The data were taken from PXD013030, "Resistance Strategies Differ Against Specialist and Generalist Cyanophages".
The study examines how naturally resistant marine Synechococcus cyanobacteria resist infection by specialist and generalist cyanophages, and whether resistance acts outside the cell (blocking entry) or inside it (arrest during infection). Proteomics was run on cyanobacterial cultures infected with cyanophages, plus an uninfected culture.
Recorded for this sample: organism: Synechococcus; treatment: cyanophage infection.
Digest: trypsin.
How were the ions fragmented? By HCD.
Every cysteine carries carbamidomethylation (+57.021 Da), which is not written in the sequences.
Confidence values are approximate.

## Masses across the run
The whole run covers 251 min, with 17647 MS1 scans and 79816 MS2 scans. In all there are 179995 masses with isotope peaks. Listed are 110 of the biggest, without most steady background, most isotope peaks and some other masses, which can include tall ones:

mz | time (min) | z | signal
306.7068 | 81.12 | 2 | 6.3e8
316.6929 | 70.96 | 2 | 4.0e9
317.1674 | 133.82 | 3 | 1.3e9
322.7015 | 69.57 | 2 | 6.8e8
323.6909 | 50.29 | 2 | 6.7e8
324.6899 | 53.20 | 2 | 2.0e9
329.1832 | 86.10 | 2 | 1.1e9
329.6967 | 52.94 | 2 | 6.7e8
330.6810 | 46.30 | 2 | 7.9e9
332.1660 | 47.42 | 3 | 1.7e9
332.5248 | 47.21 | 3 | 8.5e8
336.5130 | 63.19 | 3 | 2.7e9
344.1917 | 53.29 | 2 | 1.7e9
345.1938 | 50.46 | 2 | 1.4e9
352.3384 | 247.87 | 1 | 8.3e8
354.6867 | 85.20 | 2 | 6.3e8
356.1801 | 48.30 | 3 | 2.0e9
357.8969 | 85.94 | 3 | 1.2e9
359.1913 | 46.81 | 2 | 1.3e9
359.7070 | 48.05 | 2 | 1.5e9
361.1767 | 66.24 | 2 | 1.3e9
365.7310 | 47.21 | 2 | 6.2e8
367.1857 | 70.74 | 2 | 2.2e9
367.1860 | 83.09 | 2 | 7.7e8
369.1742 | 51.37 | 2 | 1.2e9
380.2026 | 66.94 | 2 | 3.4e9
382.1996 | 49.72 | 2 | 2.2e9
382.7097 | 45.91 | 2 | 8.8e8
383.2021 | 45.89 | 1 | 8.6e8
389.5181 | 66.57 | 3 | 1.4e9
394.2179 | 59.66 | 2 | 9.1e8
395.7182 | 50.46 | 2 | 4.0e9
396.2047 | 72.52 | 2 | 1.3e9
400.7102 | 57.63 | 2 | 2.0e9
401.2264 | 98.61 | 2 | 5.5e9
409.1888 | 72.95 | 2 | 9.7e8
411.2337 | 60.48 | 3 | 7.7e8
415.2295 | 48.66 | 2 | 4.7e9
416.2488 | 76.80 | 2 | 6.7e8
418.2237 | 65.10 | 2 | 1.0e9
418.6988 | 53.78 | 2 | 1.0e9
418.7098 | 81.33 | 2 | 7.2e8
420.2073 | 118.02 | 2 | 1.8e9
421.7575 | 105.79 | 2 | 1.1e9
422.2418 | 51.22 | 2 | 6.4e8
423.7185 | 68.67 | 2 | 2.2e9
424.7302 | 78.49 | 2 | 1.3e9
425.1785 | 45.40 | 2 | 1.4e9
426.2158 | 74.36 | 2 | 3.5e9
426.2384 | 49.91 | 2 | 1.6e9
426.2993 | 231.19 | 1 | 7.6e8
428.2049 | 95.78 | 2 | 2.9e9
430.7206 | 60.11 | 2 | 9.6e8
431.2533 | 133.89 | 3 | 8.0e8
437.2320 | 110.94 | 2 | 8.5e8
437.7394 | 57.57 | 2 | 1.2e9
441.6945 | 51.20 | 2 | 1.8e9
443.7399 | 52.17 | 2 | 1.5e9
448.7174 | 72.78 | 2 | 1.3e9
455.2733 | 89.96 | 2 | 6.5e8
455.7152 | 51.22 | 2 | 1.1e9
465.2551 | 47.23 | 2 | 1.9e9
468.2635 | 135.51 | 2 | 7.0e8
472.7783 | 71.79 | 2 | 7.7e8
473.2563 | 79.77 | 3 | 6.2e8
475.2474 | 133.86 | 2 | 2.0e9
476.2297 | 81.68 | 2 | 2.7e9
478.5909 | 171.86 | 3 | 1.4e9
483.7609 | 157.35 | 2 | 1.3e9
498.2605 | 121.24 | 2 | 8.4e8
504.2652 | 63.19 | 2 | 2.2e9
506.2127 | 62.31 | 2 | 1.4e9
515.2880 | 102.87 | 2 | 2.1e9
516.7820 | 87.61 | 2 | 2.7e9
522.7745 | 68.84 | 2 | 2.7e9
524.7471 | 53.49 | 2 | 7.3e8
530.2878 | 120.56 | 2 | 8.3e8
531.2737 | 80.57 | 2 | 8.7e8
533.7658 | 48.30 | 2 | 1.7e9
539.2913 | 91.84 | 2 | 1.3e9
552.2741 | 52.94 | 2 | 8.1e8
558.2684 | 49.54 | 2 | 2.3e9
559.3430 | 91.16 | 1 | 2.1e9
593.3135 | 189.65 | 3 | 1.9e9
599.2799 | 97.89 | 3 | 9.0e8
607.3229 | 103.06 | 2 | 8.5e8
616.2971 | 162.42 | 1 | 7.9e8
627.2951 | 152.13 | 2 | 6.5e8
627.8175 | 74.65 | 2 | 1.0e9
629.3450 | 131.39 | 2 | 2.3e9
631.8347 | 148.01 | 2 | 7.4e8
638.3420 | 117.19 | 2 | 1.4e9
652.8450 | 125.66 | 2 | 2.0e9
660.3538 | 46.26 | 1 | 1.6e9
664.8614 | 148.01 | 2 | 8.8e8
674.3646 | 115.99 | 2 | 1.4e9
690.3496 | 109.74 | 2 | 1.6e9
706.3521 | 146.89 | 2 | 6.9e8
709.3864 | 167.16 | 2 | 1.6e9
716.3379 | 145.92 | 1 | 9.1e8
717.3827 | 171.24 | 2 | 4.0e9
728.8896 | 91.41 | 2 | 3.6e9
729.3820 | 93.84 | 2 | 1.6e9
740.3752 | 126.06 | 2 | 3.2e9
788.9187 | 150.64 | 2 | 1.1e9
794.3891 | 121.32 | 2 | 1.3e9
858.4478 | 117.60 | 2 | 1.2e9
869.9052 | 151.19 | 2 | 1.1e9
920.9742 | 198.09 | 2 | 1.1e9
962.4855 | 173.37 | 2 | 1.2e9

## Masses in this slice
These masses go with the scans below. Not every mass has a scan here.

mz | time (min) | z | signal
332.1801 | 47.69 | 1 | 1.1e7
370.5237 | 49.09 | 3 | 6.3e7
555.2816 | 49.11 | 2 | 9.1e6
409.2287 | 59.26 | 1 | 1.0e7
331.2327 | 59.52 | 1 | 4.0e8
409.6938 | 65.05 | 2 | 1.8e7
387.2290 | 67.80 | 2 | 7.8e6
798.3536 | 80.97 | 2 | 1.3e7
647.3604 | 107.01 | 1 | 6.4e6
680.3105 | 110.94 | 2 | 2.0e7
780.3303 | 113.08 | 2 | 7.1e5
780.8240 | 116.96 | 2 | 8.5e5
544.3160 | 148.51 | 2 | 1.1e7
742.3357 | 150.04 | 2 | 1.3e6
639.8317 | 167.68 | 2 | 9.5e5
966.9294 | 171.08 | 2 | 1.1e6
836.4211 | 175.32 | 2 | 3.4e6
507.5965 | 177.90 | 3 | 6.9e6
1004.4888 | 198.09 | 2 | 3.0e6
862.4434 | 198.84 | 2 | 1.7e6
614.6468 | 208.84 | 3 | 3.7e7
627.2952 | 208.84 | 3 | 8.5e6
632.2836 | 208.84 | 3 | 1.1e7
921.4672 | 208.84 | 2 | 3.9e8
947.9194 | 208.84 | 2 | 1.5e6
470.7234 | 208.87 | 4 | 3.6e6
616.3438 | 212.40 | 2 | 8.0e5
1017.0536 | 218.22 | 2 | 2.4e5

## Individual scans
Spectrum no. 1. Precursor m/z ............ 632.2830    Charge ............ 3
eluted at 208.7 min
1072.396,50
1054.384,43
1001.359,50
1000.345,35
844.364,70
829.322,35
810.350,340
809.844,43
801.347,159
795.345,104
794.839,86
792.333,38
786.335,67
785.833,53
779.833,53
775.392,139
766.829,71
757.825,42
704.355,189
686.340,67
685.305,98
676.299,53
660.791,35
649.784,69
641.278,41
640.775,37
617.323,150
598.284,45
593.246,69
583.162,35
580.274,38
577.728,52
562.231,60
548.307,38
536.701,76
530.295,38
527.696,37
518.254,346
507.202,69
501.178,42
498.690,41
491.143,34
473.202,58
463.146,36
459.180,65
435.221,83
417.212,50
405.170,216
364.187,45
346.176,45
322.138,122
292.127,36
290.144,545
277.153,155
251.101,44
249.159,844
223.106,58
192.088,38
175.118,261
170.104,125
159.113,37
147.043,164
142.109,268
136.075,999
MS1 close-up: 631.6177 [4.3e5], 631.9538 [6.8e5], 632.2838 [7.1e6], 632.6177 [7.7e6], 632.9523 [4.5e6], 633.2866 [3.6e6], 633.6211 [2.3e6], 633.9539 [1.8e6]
Top candidate: YISYALLAGDASVLDDR with an iron(III) ion in place of three protons (+52.911 Da); the site is not settled - probable, 85%; or other - unlikely, 15%
Peak labels: 175.118: y1, 290.144: y2, 405.170: y3, 518.254: y4, 617.323: y5, 704.355: y6, 775.392: y7, 1000.345: y9, 809.844: y15++, 277.153: b2, 364.187: b3, 598.284: b5, 686.340: y6-H2O, 346.176: b3-H2O, 580.274: b5-H2O, 249.159: a2, 223.106: SY-CO internal, 251.101: SY internal, 322.138: SYA internal, 435.221: ISYA internal, 136.075: immonium Y

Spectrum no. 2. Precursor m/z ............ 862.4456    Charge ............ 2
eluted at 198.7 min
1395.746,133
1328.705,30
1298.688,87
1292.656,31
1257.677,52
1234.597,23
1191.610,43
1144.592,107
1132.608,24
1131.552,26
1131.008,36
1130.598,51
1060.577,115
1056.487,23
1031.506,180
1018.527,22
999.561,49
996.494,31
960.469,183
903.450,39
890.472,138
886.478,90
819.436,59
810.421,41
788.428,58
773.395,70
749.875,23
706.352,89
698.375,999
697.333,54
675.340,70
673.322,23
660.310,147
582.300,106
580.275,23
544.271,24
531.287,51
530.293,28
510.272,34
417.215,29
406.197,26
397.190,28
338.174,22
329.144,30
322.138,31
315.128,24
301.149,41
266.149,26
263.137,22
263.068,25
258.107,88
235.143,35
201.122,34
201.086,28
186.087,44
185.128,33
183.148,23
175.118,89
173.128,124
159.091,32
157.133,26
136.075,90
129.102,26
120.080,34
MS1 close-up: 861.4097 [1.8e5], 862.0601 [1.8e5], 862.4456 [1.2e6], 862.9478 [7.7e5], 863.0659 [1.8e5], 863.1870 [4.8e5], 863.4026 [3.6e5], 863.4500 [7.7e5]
Top candidate: AEGAPPAMILLPEQMR - confident, 99%
Peak labels: 175.118: y1, 660.310: y5, 773.395: y6, 886.478: y7, 999.561: y8, 1130.598: y9, 1298.688: y11, 1395.746: y12, 698.375: y12++, 201.086: b2, 258.107: b3, 329.144: b4, 301.149: a4, 266.149: APP internal, 397.190: PPAM internal, 510.272: PPAMI internal

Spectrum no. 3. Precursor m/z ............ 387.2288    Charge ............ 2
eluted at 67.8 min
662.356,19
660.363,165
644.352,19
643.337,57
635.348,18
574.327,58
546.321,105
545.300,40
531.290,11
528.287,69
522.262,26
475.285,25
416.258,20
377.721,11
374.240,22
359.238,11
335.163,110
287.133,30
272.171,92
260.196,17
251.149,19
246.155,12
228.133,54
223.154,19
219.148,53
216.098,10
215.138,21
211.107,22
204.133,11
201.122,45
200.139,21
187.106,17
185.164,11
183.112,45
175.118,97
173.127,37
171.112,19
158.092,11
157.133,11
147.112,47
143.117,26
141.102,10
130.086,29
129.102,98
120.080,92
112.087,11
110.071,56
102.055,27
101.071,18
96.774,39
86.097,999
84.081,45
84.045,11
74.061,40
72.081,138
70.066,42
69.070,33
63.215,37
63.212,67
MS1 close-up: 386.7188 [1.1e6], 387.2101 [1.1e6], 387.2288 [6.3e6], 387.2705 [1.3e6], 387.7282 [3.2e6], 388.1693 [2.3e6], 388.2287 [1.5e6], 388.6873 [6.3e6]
Top candidate: INATNLK - probable, 95%
Peak labels: 147.112: y1, 260.196: y2, 374.240: y3, 475.285: y4, 546.321: y5, 660.363: y6, 228.133: b2, 129.102: y1-H2O, 130.086: y1-NH3, 643.337: y6-NH3, 211.107: b2-NH3, 200.139: a2, 216.098: TN internal, 287.133: NAT internal, 74.061: immonium T, 84.081: immonium K-NH3, 86.097: immonium L/I

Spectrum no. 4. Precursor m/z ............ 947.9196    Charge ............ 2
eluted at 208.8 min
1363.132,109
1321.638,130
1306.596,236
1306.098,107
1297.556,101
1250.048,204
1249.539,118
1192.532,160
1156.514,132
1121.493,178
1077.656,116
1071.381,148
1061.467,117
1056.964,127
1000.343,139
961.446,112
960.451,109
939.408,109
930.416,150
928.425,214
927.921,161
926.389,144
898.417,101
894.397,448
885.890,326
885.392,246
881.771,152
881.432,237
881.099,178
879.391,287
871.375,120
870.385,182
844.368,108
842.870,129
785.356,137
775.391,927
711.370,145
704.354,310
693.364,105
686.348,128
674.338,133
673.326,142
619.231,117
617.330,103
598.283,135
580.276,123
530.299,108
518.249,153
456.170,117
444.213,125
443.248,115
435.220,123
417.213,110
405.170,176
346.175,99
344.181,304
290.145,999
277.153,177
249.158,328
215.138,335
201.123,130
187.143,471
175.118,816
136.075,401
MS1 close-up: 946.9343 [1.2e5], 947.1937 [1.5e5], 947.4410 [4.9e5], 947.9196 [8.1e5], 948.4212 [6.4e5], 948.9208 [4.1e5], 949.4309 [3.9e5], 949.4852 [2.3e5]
The same neutral mass as scan 1, in a different charge state and at about the same time. The peaks in common include that scan's y1, y2, y3, y4, y5, y6, y7 and y9.
Top candidate: YISYALLAGDASVLDDR and an iron(III) ion in place of three protons (+52.911 Da), position not fixed by the fragments - probable, 85%; or other - unlikely, 15%
Peak labels: 175.118: y1, 290.145: y2, 405.170: y3, 518.249: y4, 617.330: y5, 704.354: y6, 775.391: y7, 1000.343: y9, 1071.381: y10, 1297.556: y12, 277.153: b2, 598.283: b5, 711.370: b6, 686.348: y6-H2O, 346.175: b3-H2O, 580.276: b5-H2O, 693.364: b6-H2O, 249.158: a2, 939.408: precursor-NH3++, 201.123: IS internal, 435.220: ISYA internal, 136.075: immonium Y

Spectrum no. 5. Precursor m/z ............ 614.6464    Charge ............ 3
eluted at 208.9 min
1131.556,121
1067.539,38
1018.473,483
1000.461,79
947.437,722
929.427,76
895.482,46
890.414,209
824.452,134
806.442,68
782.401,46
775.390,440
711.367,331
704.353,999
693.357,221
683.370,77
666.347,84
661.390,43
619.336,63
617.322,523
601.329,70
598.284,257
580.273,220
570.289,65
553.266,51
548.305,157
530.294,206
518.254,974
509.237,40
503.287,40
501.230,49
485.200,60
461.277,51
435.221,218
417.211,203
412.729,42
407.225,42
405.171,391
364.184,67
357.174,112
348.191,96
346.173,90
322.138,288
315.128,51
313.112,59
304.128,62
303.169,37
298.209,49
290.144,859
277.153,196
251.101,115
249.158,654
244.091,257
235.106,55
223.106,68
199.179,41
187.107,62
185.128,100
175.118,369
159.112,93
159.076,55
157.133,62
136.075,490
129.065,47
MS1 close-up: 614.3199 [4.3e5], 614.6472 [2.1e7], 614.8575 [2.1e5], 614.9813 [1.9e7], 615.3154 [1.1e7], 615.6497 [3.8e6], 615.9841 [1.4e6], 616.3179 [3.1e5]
Compared with scan 4, this peptide measures about 52.91 Da lighter. The peaks in common include scan 4's b6, y1, y2, y3, y4, y5, y6 and y7. Moved by the same mass: that scan's y9 to 947.437, y10 to 1018.473.
Top candidate: YISYALLAGDASVLDDR - confident, 98%
Peak labels: 175.118: y1, 290.144: y2, 405.171: y3, 518.254: y4, 617.322: y5, 704.353: y6, 775.390: y7, 890.414: y8, 947.437: y9, 1018.473: y10, 1131.556: y11, 277.153: b2, 364.184: b3, 598.284: b5, 711.367: b6, 824.452: b7, 895.482: b8, 1067.539: b10, 501.230: y4-NH3, 929.427: y9-H2O, 1000.461: y10-H2O, 346.173: b3-H2O, 509.237: b4-H2O, 580.273: b5-H2O, 693.357: b6-H2O, 806.442: b7-H2O, 249.158: a2, 570.289: a5, 683.370: a6, 129.065: AG internal, 157.133: AL-CO internal, 159.076: AS internal, 159.112: SV-CO internal, 185.128: AL internal, 187.107: SV internal, 223.106: SY-CO internal, 235.106: YA internal, 244.091: AGD internal, 251.101: SY internal, 298.209: ALL internal, 304.128: SYA-H2O internal, 315.128: AGDA internal, 322.138: SYA internal, 348.191: YAL internal, 357.174: LAGD internal, 435.221: ISYA internal, 136.075: immonium Y

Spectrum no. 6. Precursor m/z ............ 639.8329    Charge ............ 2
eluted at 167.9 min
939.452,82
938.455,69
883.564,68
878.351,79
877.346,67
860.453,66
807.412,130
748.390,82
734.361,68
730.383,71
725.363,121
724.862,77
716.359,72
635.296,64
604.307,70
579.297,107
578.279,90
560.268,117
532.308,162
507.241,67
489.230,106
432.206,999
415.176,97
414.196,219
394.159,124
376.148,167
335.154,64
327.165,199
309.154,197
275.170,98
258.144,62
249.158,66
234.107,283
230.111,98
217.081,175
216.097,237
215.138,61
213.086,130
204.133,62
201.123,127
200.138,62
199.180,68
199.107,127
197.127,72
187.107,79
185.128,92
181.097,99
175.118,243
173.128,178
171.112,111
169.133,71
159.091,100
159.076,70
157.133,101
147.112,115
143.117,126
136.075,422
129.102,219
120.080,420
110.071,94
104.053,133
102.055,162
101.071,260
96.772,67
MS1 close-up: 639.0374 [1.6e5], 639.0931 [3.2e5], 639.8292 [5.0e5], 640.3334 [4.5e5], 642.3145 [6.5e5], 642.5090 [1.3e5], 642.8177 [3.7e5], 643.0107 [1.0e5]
Top candidate: ETYIALGVPTQS - confident, 99%
Peak labels: 234.107: y2, 335.154: y3, 432.206: y4, 394.159: b3, 507.241: b4, 578.279: b5, 748.390: b7, 216.097: y2-H2O, 217.081: y2-NH3, 414.196: y4-H2O, 415.176: y4-NH3, 213.086: b2-H2O, 376.148: b3-H2O, 489.230: b4-H2O, 560.268: b5-H2O, 102.055: a1, 143.117: LG-CO internal, 157.133: IA-CO internal, 169.133: VP-CO internal, 171.112: LG internal, 181.097: PT-H2O internal, 185.128: IA internal, 197.127: VP internal, 199.107: PT internal, 230.111: TQ internal, 309.154: PTQ-H2O internal, 327.165: PTQ internal, 101.071: immonium Q, 136.075: immonium Y

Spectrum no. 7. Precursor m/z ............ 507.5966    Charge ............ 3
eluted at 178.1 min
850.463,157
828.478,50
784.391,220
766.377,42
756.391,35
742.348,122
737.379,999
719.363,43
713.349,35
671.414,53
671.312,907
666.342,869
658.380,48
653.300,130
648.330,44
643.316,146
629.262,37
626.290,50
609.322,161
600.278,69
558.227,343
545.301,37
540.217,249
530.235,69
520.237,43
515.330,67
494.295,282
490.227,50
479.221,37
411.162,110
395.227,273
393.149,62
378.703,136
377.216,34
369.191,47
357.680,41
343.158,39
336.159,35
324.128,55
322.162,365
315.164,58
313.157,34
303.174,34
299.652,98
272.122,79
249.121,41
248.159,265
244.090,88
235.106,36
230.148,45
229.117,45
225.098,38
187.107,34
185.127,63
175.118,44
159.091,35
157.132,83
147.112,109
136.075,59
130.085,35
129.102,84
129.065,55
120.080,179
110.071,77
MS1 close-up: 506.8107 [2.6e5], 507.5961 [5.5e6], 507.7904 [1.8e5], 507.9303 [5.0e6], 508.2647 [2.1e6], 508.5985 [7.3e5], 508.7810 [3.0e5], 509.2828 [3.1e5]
Top candidate: unidentified

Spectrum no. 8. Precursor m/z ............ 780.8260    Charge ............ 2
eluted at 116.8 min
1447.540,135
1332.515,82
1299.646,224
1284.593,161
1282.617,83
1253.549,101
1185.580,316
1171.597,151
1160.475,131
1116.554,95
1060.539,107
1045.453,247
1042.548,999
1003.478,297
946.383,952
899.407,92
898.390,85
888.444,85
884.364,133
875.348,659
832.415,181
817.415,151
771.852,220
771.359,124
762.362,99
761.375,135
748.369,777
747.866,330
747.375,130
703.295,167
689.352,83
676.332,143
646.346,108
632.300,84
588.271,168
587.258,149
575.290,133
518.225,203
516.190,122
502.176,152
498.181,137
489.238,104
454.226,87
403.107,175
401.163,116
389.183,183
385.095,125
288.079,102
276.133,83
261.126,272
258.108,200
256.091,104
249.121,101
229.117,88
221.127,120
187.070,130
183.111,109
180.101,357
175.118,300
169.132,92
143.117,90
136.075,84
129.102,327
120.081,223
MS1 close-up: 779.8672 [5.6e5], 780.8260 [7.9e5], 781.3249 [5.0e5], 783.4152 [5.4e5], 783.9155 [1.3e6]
Top candidate: LN[Deamidated]GDDVAGDDYSYR - confident, 99%
Peak labels: 175.118: y1, 588.271: y4, 703.295: y5, 875.348: y7, 946.383: y8, 1045.453: y9, 1160.475: y10, 1332.515: y12, 1447.540: y13, 229.117: b2, 401.163: b4, 516.190: b5, 498.181: b5-H2O, 288.079: N[Deamidated]GD internal, 403.107: N[Deamidated]GDD internal, 136.075: immonium Y

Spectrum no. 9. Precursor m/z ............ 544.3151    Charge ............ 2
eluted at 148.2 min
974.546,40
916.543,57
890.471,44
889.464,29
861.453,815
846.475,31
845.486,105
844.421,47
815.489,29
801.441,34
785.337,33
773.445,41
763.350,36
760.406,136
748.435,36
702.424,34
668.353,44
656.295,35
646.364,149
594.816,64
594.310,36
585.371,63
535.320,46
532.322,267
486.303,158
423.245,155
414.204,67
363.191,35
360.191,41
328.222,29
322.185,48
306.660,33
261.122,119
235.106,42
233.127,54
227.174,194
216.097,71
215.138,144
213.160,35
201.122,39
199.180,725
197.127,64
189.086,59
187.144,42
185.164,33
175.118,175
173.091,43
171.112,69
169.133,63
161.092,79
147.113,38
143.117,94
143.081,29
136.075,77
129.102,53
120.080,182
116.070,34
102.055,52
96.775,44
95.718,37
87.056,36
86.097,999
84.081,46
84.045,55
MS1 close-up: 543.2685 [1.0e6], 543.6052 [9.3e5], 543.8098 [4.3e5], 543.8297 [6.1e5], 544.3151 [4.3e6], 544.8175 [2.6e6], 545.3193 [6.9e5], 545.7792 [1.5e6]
Top candidate: LITNNPIFR - confident, 99%
Peak labels: 175.118: y1, 322.185: y2, 532.322: y4, 646.364: y5, 760.406: y6, 861.453: y7, 974.546: y8, 227.174: b2, 328.222: b3, 844.421: y7-NH3, 748.435: b7-H2O, 199.180: a2, 187.144: IT-CO internal, 197.127: IT-H2O internal, 215.138: IT internal, 216.097: TN internal, 86.097: immonium L/I, 87.056: immonium N, 120.080: immonium F

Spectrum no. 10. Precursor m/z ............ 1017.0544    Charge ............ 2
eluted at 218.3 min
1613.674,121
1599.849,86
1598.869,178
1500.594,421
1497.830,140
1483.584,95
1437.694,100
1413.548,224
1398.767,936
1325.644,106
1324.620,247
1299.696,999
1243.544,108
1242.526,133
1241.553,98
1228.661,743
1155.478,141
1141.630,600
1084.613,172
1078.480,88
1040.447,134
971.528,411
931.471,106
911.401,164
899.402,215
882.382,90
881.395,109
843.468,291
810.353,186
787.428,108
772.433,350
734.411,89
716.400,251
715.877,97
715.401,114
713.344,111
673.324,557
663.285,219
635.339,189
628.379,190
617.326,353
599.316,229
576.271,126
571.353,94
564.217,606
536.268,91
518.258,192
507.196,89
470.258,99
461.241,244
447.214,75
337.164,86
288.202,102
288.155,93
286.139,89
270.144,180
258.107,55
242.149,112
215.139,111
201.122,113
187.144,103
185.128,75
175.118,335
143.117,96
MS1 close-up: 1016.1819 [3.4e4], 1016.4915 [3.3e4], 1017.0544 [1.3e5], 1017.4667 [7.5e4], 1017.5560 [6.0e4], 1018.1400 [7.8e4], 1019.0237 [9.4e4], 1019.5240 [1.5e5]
Top candidate: SSLFTVVASGIQAGSGPSVIR - confident, 99%
Peak labels: 175.118: y1, 288.202: y2, 571.353: y5, 628.379: y6, 715.401: y7, 772.433: y8, 843.468: y9, 971.528: y10, 1084.613: y11, 1141.630: y12, 1228.661: y13, 1299.696: y14, 1398.767: y15, 1497.830: y16, 1598.869: y17, 288.155: b3, 536.268: b5, 635.339: b6, 734.411: b7, 270.144: b3-H2O, 518.258: b5-H2O, 617.326: b6-H2O, 716.400: b7-H2O, 787.428: b8-H2O, 931.471: b10-H2O, 201.122: SL internal, 242.149: IQ internal

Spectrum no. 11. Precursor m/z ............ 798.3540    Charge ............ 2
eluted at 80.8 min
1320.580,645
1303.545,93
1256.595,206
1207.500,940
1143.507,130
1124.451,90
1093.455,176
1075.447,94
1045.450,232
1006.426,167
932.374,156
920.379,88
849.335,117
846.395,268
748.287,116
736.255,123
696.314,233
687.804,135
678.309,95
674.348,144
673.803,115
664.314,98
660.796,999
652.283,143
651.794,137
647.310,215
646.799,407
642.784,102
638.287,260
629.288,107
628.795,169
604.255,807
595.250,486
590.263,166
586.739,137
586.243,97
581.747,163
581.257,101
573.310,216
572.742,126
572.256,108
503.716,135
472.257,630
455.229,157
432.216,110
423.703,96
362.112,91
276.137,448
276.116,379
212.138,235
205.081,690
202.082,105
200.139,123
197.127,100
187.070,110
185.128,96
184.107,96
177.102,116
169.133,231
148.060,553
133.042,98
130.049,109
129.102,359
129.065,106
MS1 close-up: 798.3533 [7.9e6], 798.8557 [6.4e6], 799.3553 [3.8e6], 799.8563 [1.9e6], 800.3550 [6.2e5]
Top candidate: unknown

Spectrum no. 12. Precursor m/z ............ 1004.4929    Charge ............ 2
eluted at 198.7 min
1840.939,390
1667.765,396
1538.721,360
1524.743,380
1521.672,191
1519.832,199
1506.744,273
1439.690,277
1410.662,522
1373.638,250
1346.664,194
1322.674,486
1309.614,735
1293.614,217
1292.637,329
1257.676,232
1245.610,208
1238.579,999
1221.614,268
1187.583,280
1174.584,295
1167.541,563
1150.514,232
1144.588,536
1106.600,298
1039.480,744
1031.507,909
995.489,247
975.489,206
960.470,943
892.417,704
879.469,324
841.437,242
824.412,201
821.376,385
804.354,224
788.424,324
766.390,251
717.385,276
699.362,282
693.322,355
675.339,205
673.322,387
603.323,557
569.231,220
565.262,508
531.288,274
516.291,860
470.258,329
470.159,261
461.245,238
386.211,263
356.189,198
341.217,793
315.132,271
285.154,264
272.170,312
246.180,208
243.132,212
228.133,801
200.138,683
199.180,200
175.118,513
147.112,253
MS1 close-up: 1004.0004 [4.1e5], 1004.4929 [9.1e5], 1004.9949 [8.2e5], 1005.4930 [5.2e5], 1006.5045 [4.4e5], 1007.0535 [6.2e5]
Top candidate: NLLEQTAAQFAQQGM[Oxidation]DVK - confident, 99%
Peak labels: 147.112: y1, 246.180: y2, 565.262: y5, 693.322: y6, 821.376: y7, 892.417: y8, 1039.480: y9, 1167.541: y10, 1238.579: y11, 1309.614: y12, 1410.662: y13, 1538.721: y14, 1667.765: y15, 228.133: b2, 341.217: b3, 470.258: b4, 699.362: b6, 841.437: b8, 804.354: y7-NH3, 975.489: y9-CH4SO, 1150.514: y10-NH3, 1174.584: y11-CH4SO, 1245.610: y12-CH4SO, 1346.664: y13-CH4SO, 824.412: b8-NH3, 200.138: a2, 995.489: precursor-H2O++, 243.132: LE internal

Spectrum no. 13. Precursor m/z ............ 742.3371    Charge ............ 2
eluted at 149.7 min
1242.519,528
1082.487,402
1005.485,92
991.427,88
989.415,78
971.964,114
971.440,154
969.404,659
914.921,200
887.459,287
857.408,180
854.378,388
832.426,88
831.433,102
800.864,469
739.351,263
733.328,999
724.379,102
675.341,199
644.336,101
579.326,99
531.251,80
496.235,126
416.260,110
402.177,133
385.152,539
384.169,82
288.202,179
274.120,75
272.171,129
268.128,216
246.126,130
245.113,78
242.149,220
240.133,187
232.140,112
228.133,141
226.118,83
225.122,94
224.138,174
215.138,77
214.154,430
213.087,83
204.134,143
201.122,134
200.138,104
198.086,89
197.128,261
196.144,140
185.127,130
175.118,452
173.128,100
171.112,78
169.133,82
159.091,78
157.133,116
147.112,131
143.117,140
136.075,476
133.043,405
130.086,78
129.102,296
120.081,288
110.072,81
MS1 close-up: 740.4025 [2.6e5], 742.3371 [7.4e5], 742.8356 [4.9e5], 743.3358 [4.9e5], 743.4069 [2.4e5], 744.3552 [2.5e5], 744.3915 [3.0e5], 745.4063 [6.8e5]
Top candidate: QLCLDDCYQIR - confident, 99%
Peak labels: 175.118: y1, 288.202: y2, 416.260: y3, 579.326: y4, 739.351: y5, 854.378: y6, 969.404: y7, 1082.487: y8, 1242.519: y9, 242.149: b2, 402.177: b3, 224.138: b2-H2O, 225.122: b2-NH3, 384.169: b3-H2O, 385.152: b3-NH3, 214.154: a2, 733.328: precursor-H2O++, 246.126: LC-CO internal, 274.120: LC internal, 133.043: immonium C(cam), 136.075: immonium Y

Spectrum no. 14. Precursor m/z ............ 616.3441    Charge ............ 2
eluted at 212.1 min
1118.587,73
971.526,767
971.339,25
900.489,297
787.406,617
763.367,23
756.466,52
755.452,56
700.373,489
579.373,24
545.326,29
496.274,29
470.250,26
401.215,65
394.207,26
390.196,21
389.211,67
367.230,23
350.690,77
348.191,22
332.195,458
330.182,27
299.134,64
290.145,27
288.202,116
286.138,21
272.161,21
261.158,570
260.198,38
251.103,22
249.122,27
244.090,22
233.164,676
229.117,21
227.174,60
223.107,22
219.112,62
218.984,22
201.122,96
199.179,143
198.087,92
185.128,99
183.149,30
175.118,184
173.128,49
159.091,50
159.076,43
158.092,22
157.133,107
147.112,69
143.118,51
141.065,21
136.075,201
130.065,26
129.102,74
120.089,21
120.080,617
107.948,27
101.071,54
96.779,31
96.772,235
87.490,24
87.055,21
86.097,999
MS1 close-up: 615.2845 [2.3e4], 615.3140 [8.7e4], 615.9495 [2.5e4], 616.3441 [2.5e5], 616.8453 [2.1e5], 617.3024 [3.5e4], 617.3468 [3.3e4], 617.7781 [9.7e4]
Top candidate: LFALSPWELR - confident, 99%
Peak labels: 175.118: y1, 288.202: y2, 700.373: y5, 350.690: y5++, 787.406: y6, 394.207: y6++, 900.489: y7, 971.526: y8, 1118.587: y9, 261.158: b2, 332.195: b3, 158.092: y1-NH3, 233.164: a2, 157.133: AL-CO internal, 173.128: LS-CO internal, 185.128: AL internal, 201.122: LS internal, 219.112: FA internal, 272.161: ALS internal, 86.097: immonium L/I, 120.080: immonium F, 159.091: immonium W

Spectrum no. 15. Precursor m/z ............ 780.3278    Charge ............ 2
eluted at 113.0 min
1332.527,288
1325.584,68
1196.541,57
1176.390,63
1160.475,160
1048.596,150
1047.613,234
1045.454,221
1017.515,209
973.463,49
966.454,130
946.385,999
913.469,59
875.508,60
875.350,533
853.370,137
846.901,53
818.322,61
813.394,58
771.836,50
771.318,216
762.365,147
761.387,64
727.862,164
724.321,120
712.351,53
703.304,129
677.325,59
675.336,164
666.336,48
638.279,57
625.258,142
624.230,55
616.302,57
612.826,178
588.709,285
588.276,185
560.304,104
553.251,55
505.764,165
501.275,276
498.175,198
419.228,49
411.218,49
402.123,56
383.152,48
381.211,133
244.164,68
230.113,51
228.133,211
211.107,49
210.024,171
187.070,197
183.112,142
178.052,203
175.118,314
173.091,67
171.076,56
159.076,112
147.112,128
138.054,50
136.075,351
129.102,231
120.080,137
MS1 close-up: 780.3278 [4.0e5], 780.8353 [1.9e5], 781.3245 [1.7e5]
Compared with scan 8, the neutral mass is about 1.00 Da lighter. Shared peaks include scan 8's y1, y4, y5, y7, y8, y9, y10 and y12.
Top candidate: LNGDDVAGDDYSYR - probable, 90%
Peak labels: 175.118: y1, 588.276: y4, 703.304: y5, 818.322: y6, 875.350: y7, 946.385: y8, 1045.454: y9, 1160.475: y10, 1332.527: y12, 228.133: b2, 211.107: b2-NH3, 383.152: b4-NH3, 498.175: b5-NH3, 724.321: b8-H2O, 771.318: precursor-H2O++, 402.123: NGDD internal, 136.075: immonium Y

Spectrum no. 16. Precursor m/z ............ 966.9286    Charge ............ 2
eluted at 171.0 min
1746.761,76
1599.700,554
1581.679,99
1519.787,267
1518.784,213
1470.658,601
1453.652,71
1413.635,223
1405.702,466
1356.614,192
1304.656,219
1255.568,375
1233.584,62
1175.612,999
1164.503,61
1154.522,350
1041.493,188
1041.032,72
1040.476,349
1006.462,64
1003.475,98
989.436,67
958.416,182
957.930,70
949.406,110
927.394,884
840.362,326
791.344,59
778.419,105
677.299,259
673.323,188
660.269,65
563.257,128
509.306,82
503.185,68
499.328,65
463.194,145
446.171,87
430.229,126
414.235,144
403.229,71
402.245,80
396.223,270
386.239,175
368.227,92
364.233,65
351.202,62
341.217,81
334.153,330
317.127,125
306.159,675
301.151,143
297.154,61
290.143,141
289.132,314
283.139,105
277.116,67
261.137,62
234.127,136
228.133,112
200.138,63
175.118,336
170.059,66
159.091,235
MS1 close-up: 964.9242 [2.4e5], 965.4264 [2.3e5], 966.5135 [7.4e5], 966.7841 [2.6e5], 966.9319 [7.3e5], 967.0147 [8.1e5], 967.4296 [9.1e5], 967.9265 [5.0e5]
Top candidate: WFEGGTTNLSYNCLDR - confident, 99%
Peak labels: 175.118: y1, 290.143: y2, 403.229: y3, 563.257: y4, 677.299: y5, 840.362: y6, 927.394: y7, 1040.476: y8, 1154.522: y9, 1255.568: y10, 1356.614: y11, 1413.635: y12, 1470.658: y13, 1599.700: y14, 1746.761: y15, 334.153: b2, 463.194: b3, 1006.462: b9, 1581.679: y14-H2O, 791.344: y14-H2O++, 660.269: b6-H2O, 989.436: b9-NH3, 306.159: a2, 958.416: precursor-NH3++, 200.138: NL-CO internal, 228.133: NL internal, 277.116: FE internal, 430.229: TTNL internal, 159.091: immonium W

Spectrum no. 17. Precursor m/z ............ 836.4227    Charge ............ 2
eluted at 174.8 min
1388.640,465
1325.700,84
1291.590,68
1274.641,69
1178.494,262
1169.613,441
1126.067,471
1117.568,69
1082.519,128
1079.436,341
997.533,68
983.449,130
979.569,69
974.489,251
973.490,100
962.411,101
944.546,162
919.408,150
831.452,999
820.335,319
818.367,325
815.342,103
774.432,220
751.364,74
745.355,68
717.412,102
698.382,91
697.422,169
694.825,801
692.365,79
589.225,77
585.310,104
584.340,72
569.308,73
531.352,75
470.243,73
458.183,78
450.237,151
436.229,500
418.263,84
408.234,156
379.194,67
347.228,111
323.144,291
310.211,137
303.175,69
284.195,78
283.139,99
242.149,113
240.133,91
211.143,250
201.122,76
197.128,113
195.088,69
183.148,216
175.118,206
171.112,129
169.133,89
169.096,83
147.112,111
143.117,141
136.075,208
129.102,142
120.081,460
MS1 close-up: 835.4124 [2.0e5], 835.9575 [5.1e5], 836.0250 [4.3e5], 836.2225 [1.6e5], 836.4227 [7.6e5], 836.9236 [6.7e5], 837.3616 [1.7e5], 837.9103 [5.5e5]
Top candidate: GLIPIVCVGESDEQR - confident, 99%
Peak labels: 175.118: y1, 303.175: y2, 820.335: y7, 919.408: y8, 1079.436: y9, 1178.494: y10, 1291.590: y11, 1388.640: y12, 694.825: y12++, 751.364: y13++, 171.112: b2, 284.195: b3, 143.117: a2, 310.211: PIV internal, 470.243: PIVC internal, 569.308: PIVCV internal

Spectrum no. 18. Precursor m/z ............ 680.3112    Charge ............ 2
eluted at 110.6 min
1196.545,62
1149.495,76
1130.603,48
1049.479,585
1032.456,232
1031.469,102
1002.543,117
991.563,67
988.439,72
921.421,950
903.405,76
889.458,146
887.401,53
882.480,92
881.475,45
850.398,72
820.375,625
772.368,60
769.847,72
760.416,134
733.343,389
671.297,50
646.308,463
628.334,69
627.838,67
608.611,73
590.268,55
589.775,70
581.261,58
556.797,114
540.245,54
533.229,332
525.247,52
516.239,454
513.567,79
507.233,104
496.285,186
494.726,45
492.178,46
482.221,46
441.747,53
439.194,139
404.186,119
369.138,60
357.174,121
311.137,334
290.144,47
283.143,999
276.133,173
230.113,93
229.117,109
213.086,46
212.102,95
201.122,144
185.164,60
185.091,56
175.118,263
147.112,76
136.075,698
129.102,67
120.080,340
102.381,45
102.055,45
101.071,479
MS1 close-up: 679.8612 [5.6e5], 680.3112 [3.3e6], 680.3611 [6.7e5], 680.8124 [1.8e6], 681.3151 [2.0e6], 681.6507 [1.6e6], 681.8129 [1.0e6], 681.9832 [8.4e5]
Top candidate: YFQTSSIENDR - confident, 99%
Peak labels: 175.118: y1, 290.144: y2, 404.186: y3, 533.229: y4, 646.308: y5, 733.343: y6, 820.375: y7, 921.421: y8, 1049.479: y9, 525.247: y9++, 1196.545: y10, 311.137: b2, 439.194: b3, 540.245: b4, 903.405: y8-H2O, 1031.469: y9-H2O, 1032.456: y9-NH3, 516.239: y9-H2O++, 589.775: y10-H2O++, 590.268: y10-NH3++, 283.143: a2, 671.297: precursor-H2O++, 201.122: SI internal, 212.102: QT-H2O internal, 230.113: QT internal, 276.133: FQ internal, 357.174: IEN internal, 101.071: immonium Q, 102.055: immonium E, 120.080: immonium F, 136.075: immonium Y

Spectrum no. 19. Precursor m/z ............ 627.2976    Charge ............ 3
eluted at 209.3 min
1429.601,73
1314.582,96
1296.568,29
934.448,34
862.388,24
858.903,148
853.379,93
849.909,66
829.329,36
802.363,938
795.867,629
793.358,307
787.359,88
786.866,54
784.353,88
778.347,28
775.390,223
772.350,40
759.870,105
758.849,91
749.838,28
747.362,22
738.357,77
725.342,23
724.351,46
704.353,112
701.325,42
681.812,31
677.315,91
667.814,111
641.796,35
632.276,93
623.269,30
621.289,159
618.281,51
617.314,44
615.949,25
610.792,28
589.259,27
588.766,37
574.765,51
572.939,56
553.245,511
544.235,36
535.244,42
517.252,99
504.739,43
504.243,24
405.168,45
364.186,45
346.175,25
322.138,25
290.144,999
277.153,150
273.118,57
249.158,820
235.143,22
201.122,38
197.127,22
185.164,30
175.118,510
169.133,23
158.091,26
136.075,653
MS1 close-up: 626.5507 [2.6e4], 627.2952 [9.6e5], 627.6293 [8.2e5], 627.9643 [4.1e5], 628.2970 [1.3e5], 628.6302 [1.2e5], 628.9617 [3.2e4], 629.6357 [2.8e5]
Against scan 5, the neutral mass is about 37.95 Da heavier. Shared peaks include scan 5's b2, b3, y1, y2, y3, y5, y6 and y7.
Top candidate: YISYALLAGDASVLDDR plus a potassium ion in place of a proton (+37.956 Da), site not determined - probable, 90%
Peak labels: 175.118: y1, 290.144: y2, 405.168: y3, 617.314: y5, 704.353: y6, 775.390: y7, 641.796: y12++, 677.315: y13++, 758.849: y14++, 802.363: y15++, 535.244: y15+++, 858.903: y16++, 572.939: y16+++, 277.153: b2, 364.186: b3, 158.091: y1-NH3, 273.118: y2-NH3, 749.838: y14-H2O++, 793.358: y15-H2O++, 849.909: y16-H2O++, 346.175: b3-H2O, 249.158: a2, 621.289: precursor-H2O+++, 201.122: IS internal, 322.138: SYA internal, 136.075: immonium Y

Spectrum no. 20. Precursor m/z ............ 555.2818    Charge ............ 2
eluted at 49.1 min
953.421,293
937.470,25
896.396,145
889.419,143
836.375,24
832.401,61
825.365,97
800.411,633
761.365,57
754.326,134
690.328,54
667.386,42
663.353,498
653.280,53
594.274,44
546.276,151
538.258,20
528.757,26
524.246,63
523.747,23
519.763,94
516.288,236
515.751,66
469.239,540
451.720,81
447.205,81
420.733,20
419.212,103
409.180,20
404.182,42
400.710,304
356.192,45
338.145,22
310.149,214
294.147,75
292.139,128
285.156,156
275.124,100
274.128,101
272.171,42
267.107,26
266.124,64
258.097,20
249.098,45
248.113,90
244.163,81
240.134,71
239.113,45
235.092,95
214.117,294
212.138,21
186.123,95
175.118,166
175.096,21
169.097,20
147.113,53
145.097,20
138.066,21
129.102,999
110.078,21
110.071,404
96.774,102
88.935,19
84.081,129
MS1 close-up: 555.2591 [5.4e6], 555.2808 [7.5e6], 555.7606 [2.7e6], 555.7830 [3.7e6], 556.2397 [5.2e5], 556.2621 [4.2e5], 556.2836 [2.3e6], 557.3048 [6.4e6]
Top candidate: ATHHFGNAVR - confident, 99%
Peak labels: 175.118: y1, 516.288: y5, 663.353: y6, 800.411: y7, 400.710: y7++, 937.470: y8, 469.239: y8++, 519.763: y9++, 310.149: b3, 447.205: b4, 594.274: b5, 836.375: b8, 292.139: b3-H2O, 145.097: a2, 419.212: a4, 546.276: precursor-H2O++, 239.113: TH internal, 275.124: HH internal, 285.156: NAV internal, 110.071: immonium H

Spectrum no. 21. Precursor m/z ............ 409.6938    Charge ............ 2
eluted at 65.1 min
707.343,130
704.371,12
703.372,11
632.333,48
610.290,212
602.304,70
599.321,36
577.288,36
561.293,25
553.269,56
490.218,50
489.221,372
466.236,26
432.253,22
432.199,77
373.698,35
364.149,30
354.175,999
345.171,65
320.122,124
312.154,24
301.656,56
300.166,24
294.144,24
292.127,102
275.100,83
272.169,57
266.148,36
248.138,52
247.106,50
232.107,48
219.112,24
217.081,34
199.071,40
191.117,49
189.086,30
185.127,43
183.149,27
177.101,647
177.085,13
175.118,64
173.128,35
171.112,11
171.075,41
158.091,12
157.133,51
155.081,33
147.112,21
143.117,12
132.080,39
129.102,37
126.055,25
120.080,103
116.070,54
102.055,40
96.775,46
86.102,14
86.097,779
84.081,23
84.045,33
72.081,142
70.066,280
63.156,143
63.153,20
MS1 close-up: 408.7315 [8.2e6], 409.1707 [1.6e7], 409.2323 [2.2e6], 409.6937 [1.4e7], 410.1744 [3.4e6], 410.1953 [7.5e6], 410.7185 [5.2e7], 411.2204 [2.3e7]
Top candidate: ESLGCRP - confident, 99%
Peak labels: 116.070: y1, 272.169: y2, 432.199: y3, 489.221: y4, 602.304: y5, 301.656: y5++, 345.171: y6++, 217.081: b2, 199.071: b2-H2O, 312.154: b3-H2O, 102.055: a1, 189.086: a2, 70.066: immonium P, 84.045: immonium E-H2O, 86.097: immonium L/I

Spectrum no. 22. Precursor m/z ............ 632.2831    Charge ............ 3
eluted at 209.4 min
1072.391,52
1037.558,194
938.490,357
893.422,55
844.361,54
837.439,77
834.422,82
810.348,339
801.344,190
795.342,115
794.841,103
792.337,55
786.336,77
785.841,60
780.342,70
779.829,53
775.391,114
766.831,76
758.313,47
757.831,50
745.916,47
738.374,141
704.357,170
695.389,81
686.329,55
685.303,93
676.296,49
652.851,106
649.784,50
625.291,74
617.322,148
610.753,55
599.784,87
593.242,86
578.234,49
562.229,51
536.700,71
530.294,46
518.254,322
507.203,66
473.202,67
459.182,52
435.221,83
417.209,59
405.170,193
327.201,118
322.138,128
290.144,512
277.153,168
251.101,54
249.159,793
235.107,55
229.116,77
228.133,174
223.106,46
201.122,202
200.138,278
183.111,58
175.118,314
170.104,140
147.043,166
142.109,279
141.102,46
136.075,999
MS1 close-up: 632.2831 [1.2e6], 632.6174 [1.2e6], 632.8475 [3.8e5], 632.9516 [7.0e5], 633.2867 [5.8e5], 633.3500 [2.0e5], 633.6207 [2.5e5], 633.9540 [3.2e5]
The same precursor as scan 1. Recurring here: that scan's b2, y1, y2, y3, y4, y5, y6 and y7.
Top candidate: YISYALLAGDASVLDDR and an iron(III) ion in place of three protons (+52.911 Da), position not fixed by the fragments - probable, 90%
Peak labels: 175.118: y1, 290.144: y2, 405.170: y3, 518.254: y4, 617.322: y5, 704.357: y6, 775.391: y7, 277.153: b2, 249.159: a2, 183.111: IS-H2O internal, 201.122: IS internal, 223.106: SY-CO internal, 229.116: LD internal, 235.107: YA internal, 251.101: SY internal, 322.138: SYA internal, 435.221: ISYA internal, 136.075: immonium Y

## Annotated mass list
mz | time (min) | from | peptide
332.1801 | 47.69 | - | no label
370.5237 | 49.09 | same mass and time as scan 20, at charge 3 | ATHHFGNAVR
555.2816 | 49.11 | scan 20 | ATHHFGNAVR
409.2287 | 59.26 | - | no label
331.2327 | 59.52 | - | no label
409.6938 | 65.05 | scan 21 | ESLGCRP
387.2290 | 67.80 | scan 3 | INATNLK
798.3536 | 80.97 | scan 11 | no label
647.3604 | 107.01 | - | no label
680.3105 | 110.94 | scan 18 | YFQTSSIENDR
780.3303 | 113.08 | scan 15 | LNGDDVAGDDYSYR
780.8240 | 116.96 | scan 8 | LN[Deamidated]GDDVAGDDYSYR
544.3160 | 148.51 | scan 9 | LITNNPIFR
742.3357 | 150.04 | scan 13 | QLCLDDCYQIR
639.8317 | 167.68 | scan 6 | ETYIALGVPTQS
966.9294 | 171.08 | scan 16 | WFEGGTTNLSYNCLDR
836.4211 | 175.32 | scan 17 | GLIPIVCVGESDEQR
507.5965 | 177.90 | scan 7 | no label
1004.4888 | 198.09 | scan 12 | NLLEQTAAQFAQQGM[Oxidation]DVK
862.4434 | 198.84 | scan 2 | AEGAPPAMILLPEQMR
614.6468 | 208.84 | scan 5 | YISYALLAGDASVLDDR
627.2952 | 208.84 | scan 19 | YISYALLAGDASVLDDR with a potassium ion in place of a proton (+37.956 Da) (unlocalised)
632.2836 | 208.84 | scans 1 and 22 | YISYALLAGDASVLDDR plus an iron(III) ion in place of three protons (+52.911 Da), site not determined
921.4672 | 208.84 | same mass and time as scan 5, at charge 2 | YISYALLAGDASVLDDR
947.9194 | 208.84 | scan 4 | YISYALLAGDASVLDDR plus an iron(III) ion in place of three protons (+52.911 Da), site not determined
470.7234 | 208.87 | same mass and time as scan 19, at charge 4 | YISYALLAGDASVLDDR with a potassium ion in place of a proton (+37.956 Da) (unlocalised)
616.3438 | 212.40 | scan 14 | LFALSPWELR
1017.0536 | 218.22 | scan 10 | SSLFTVVASGIQAGSGPSVIR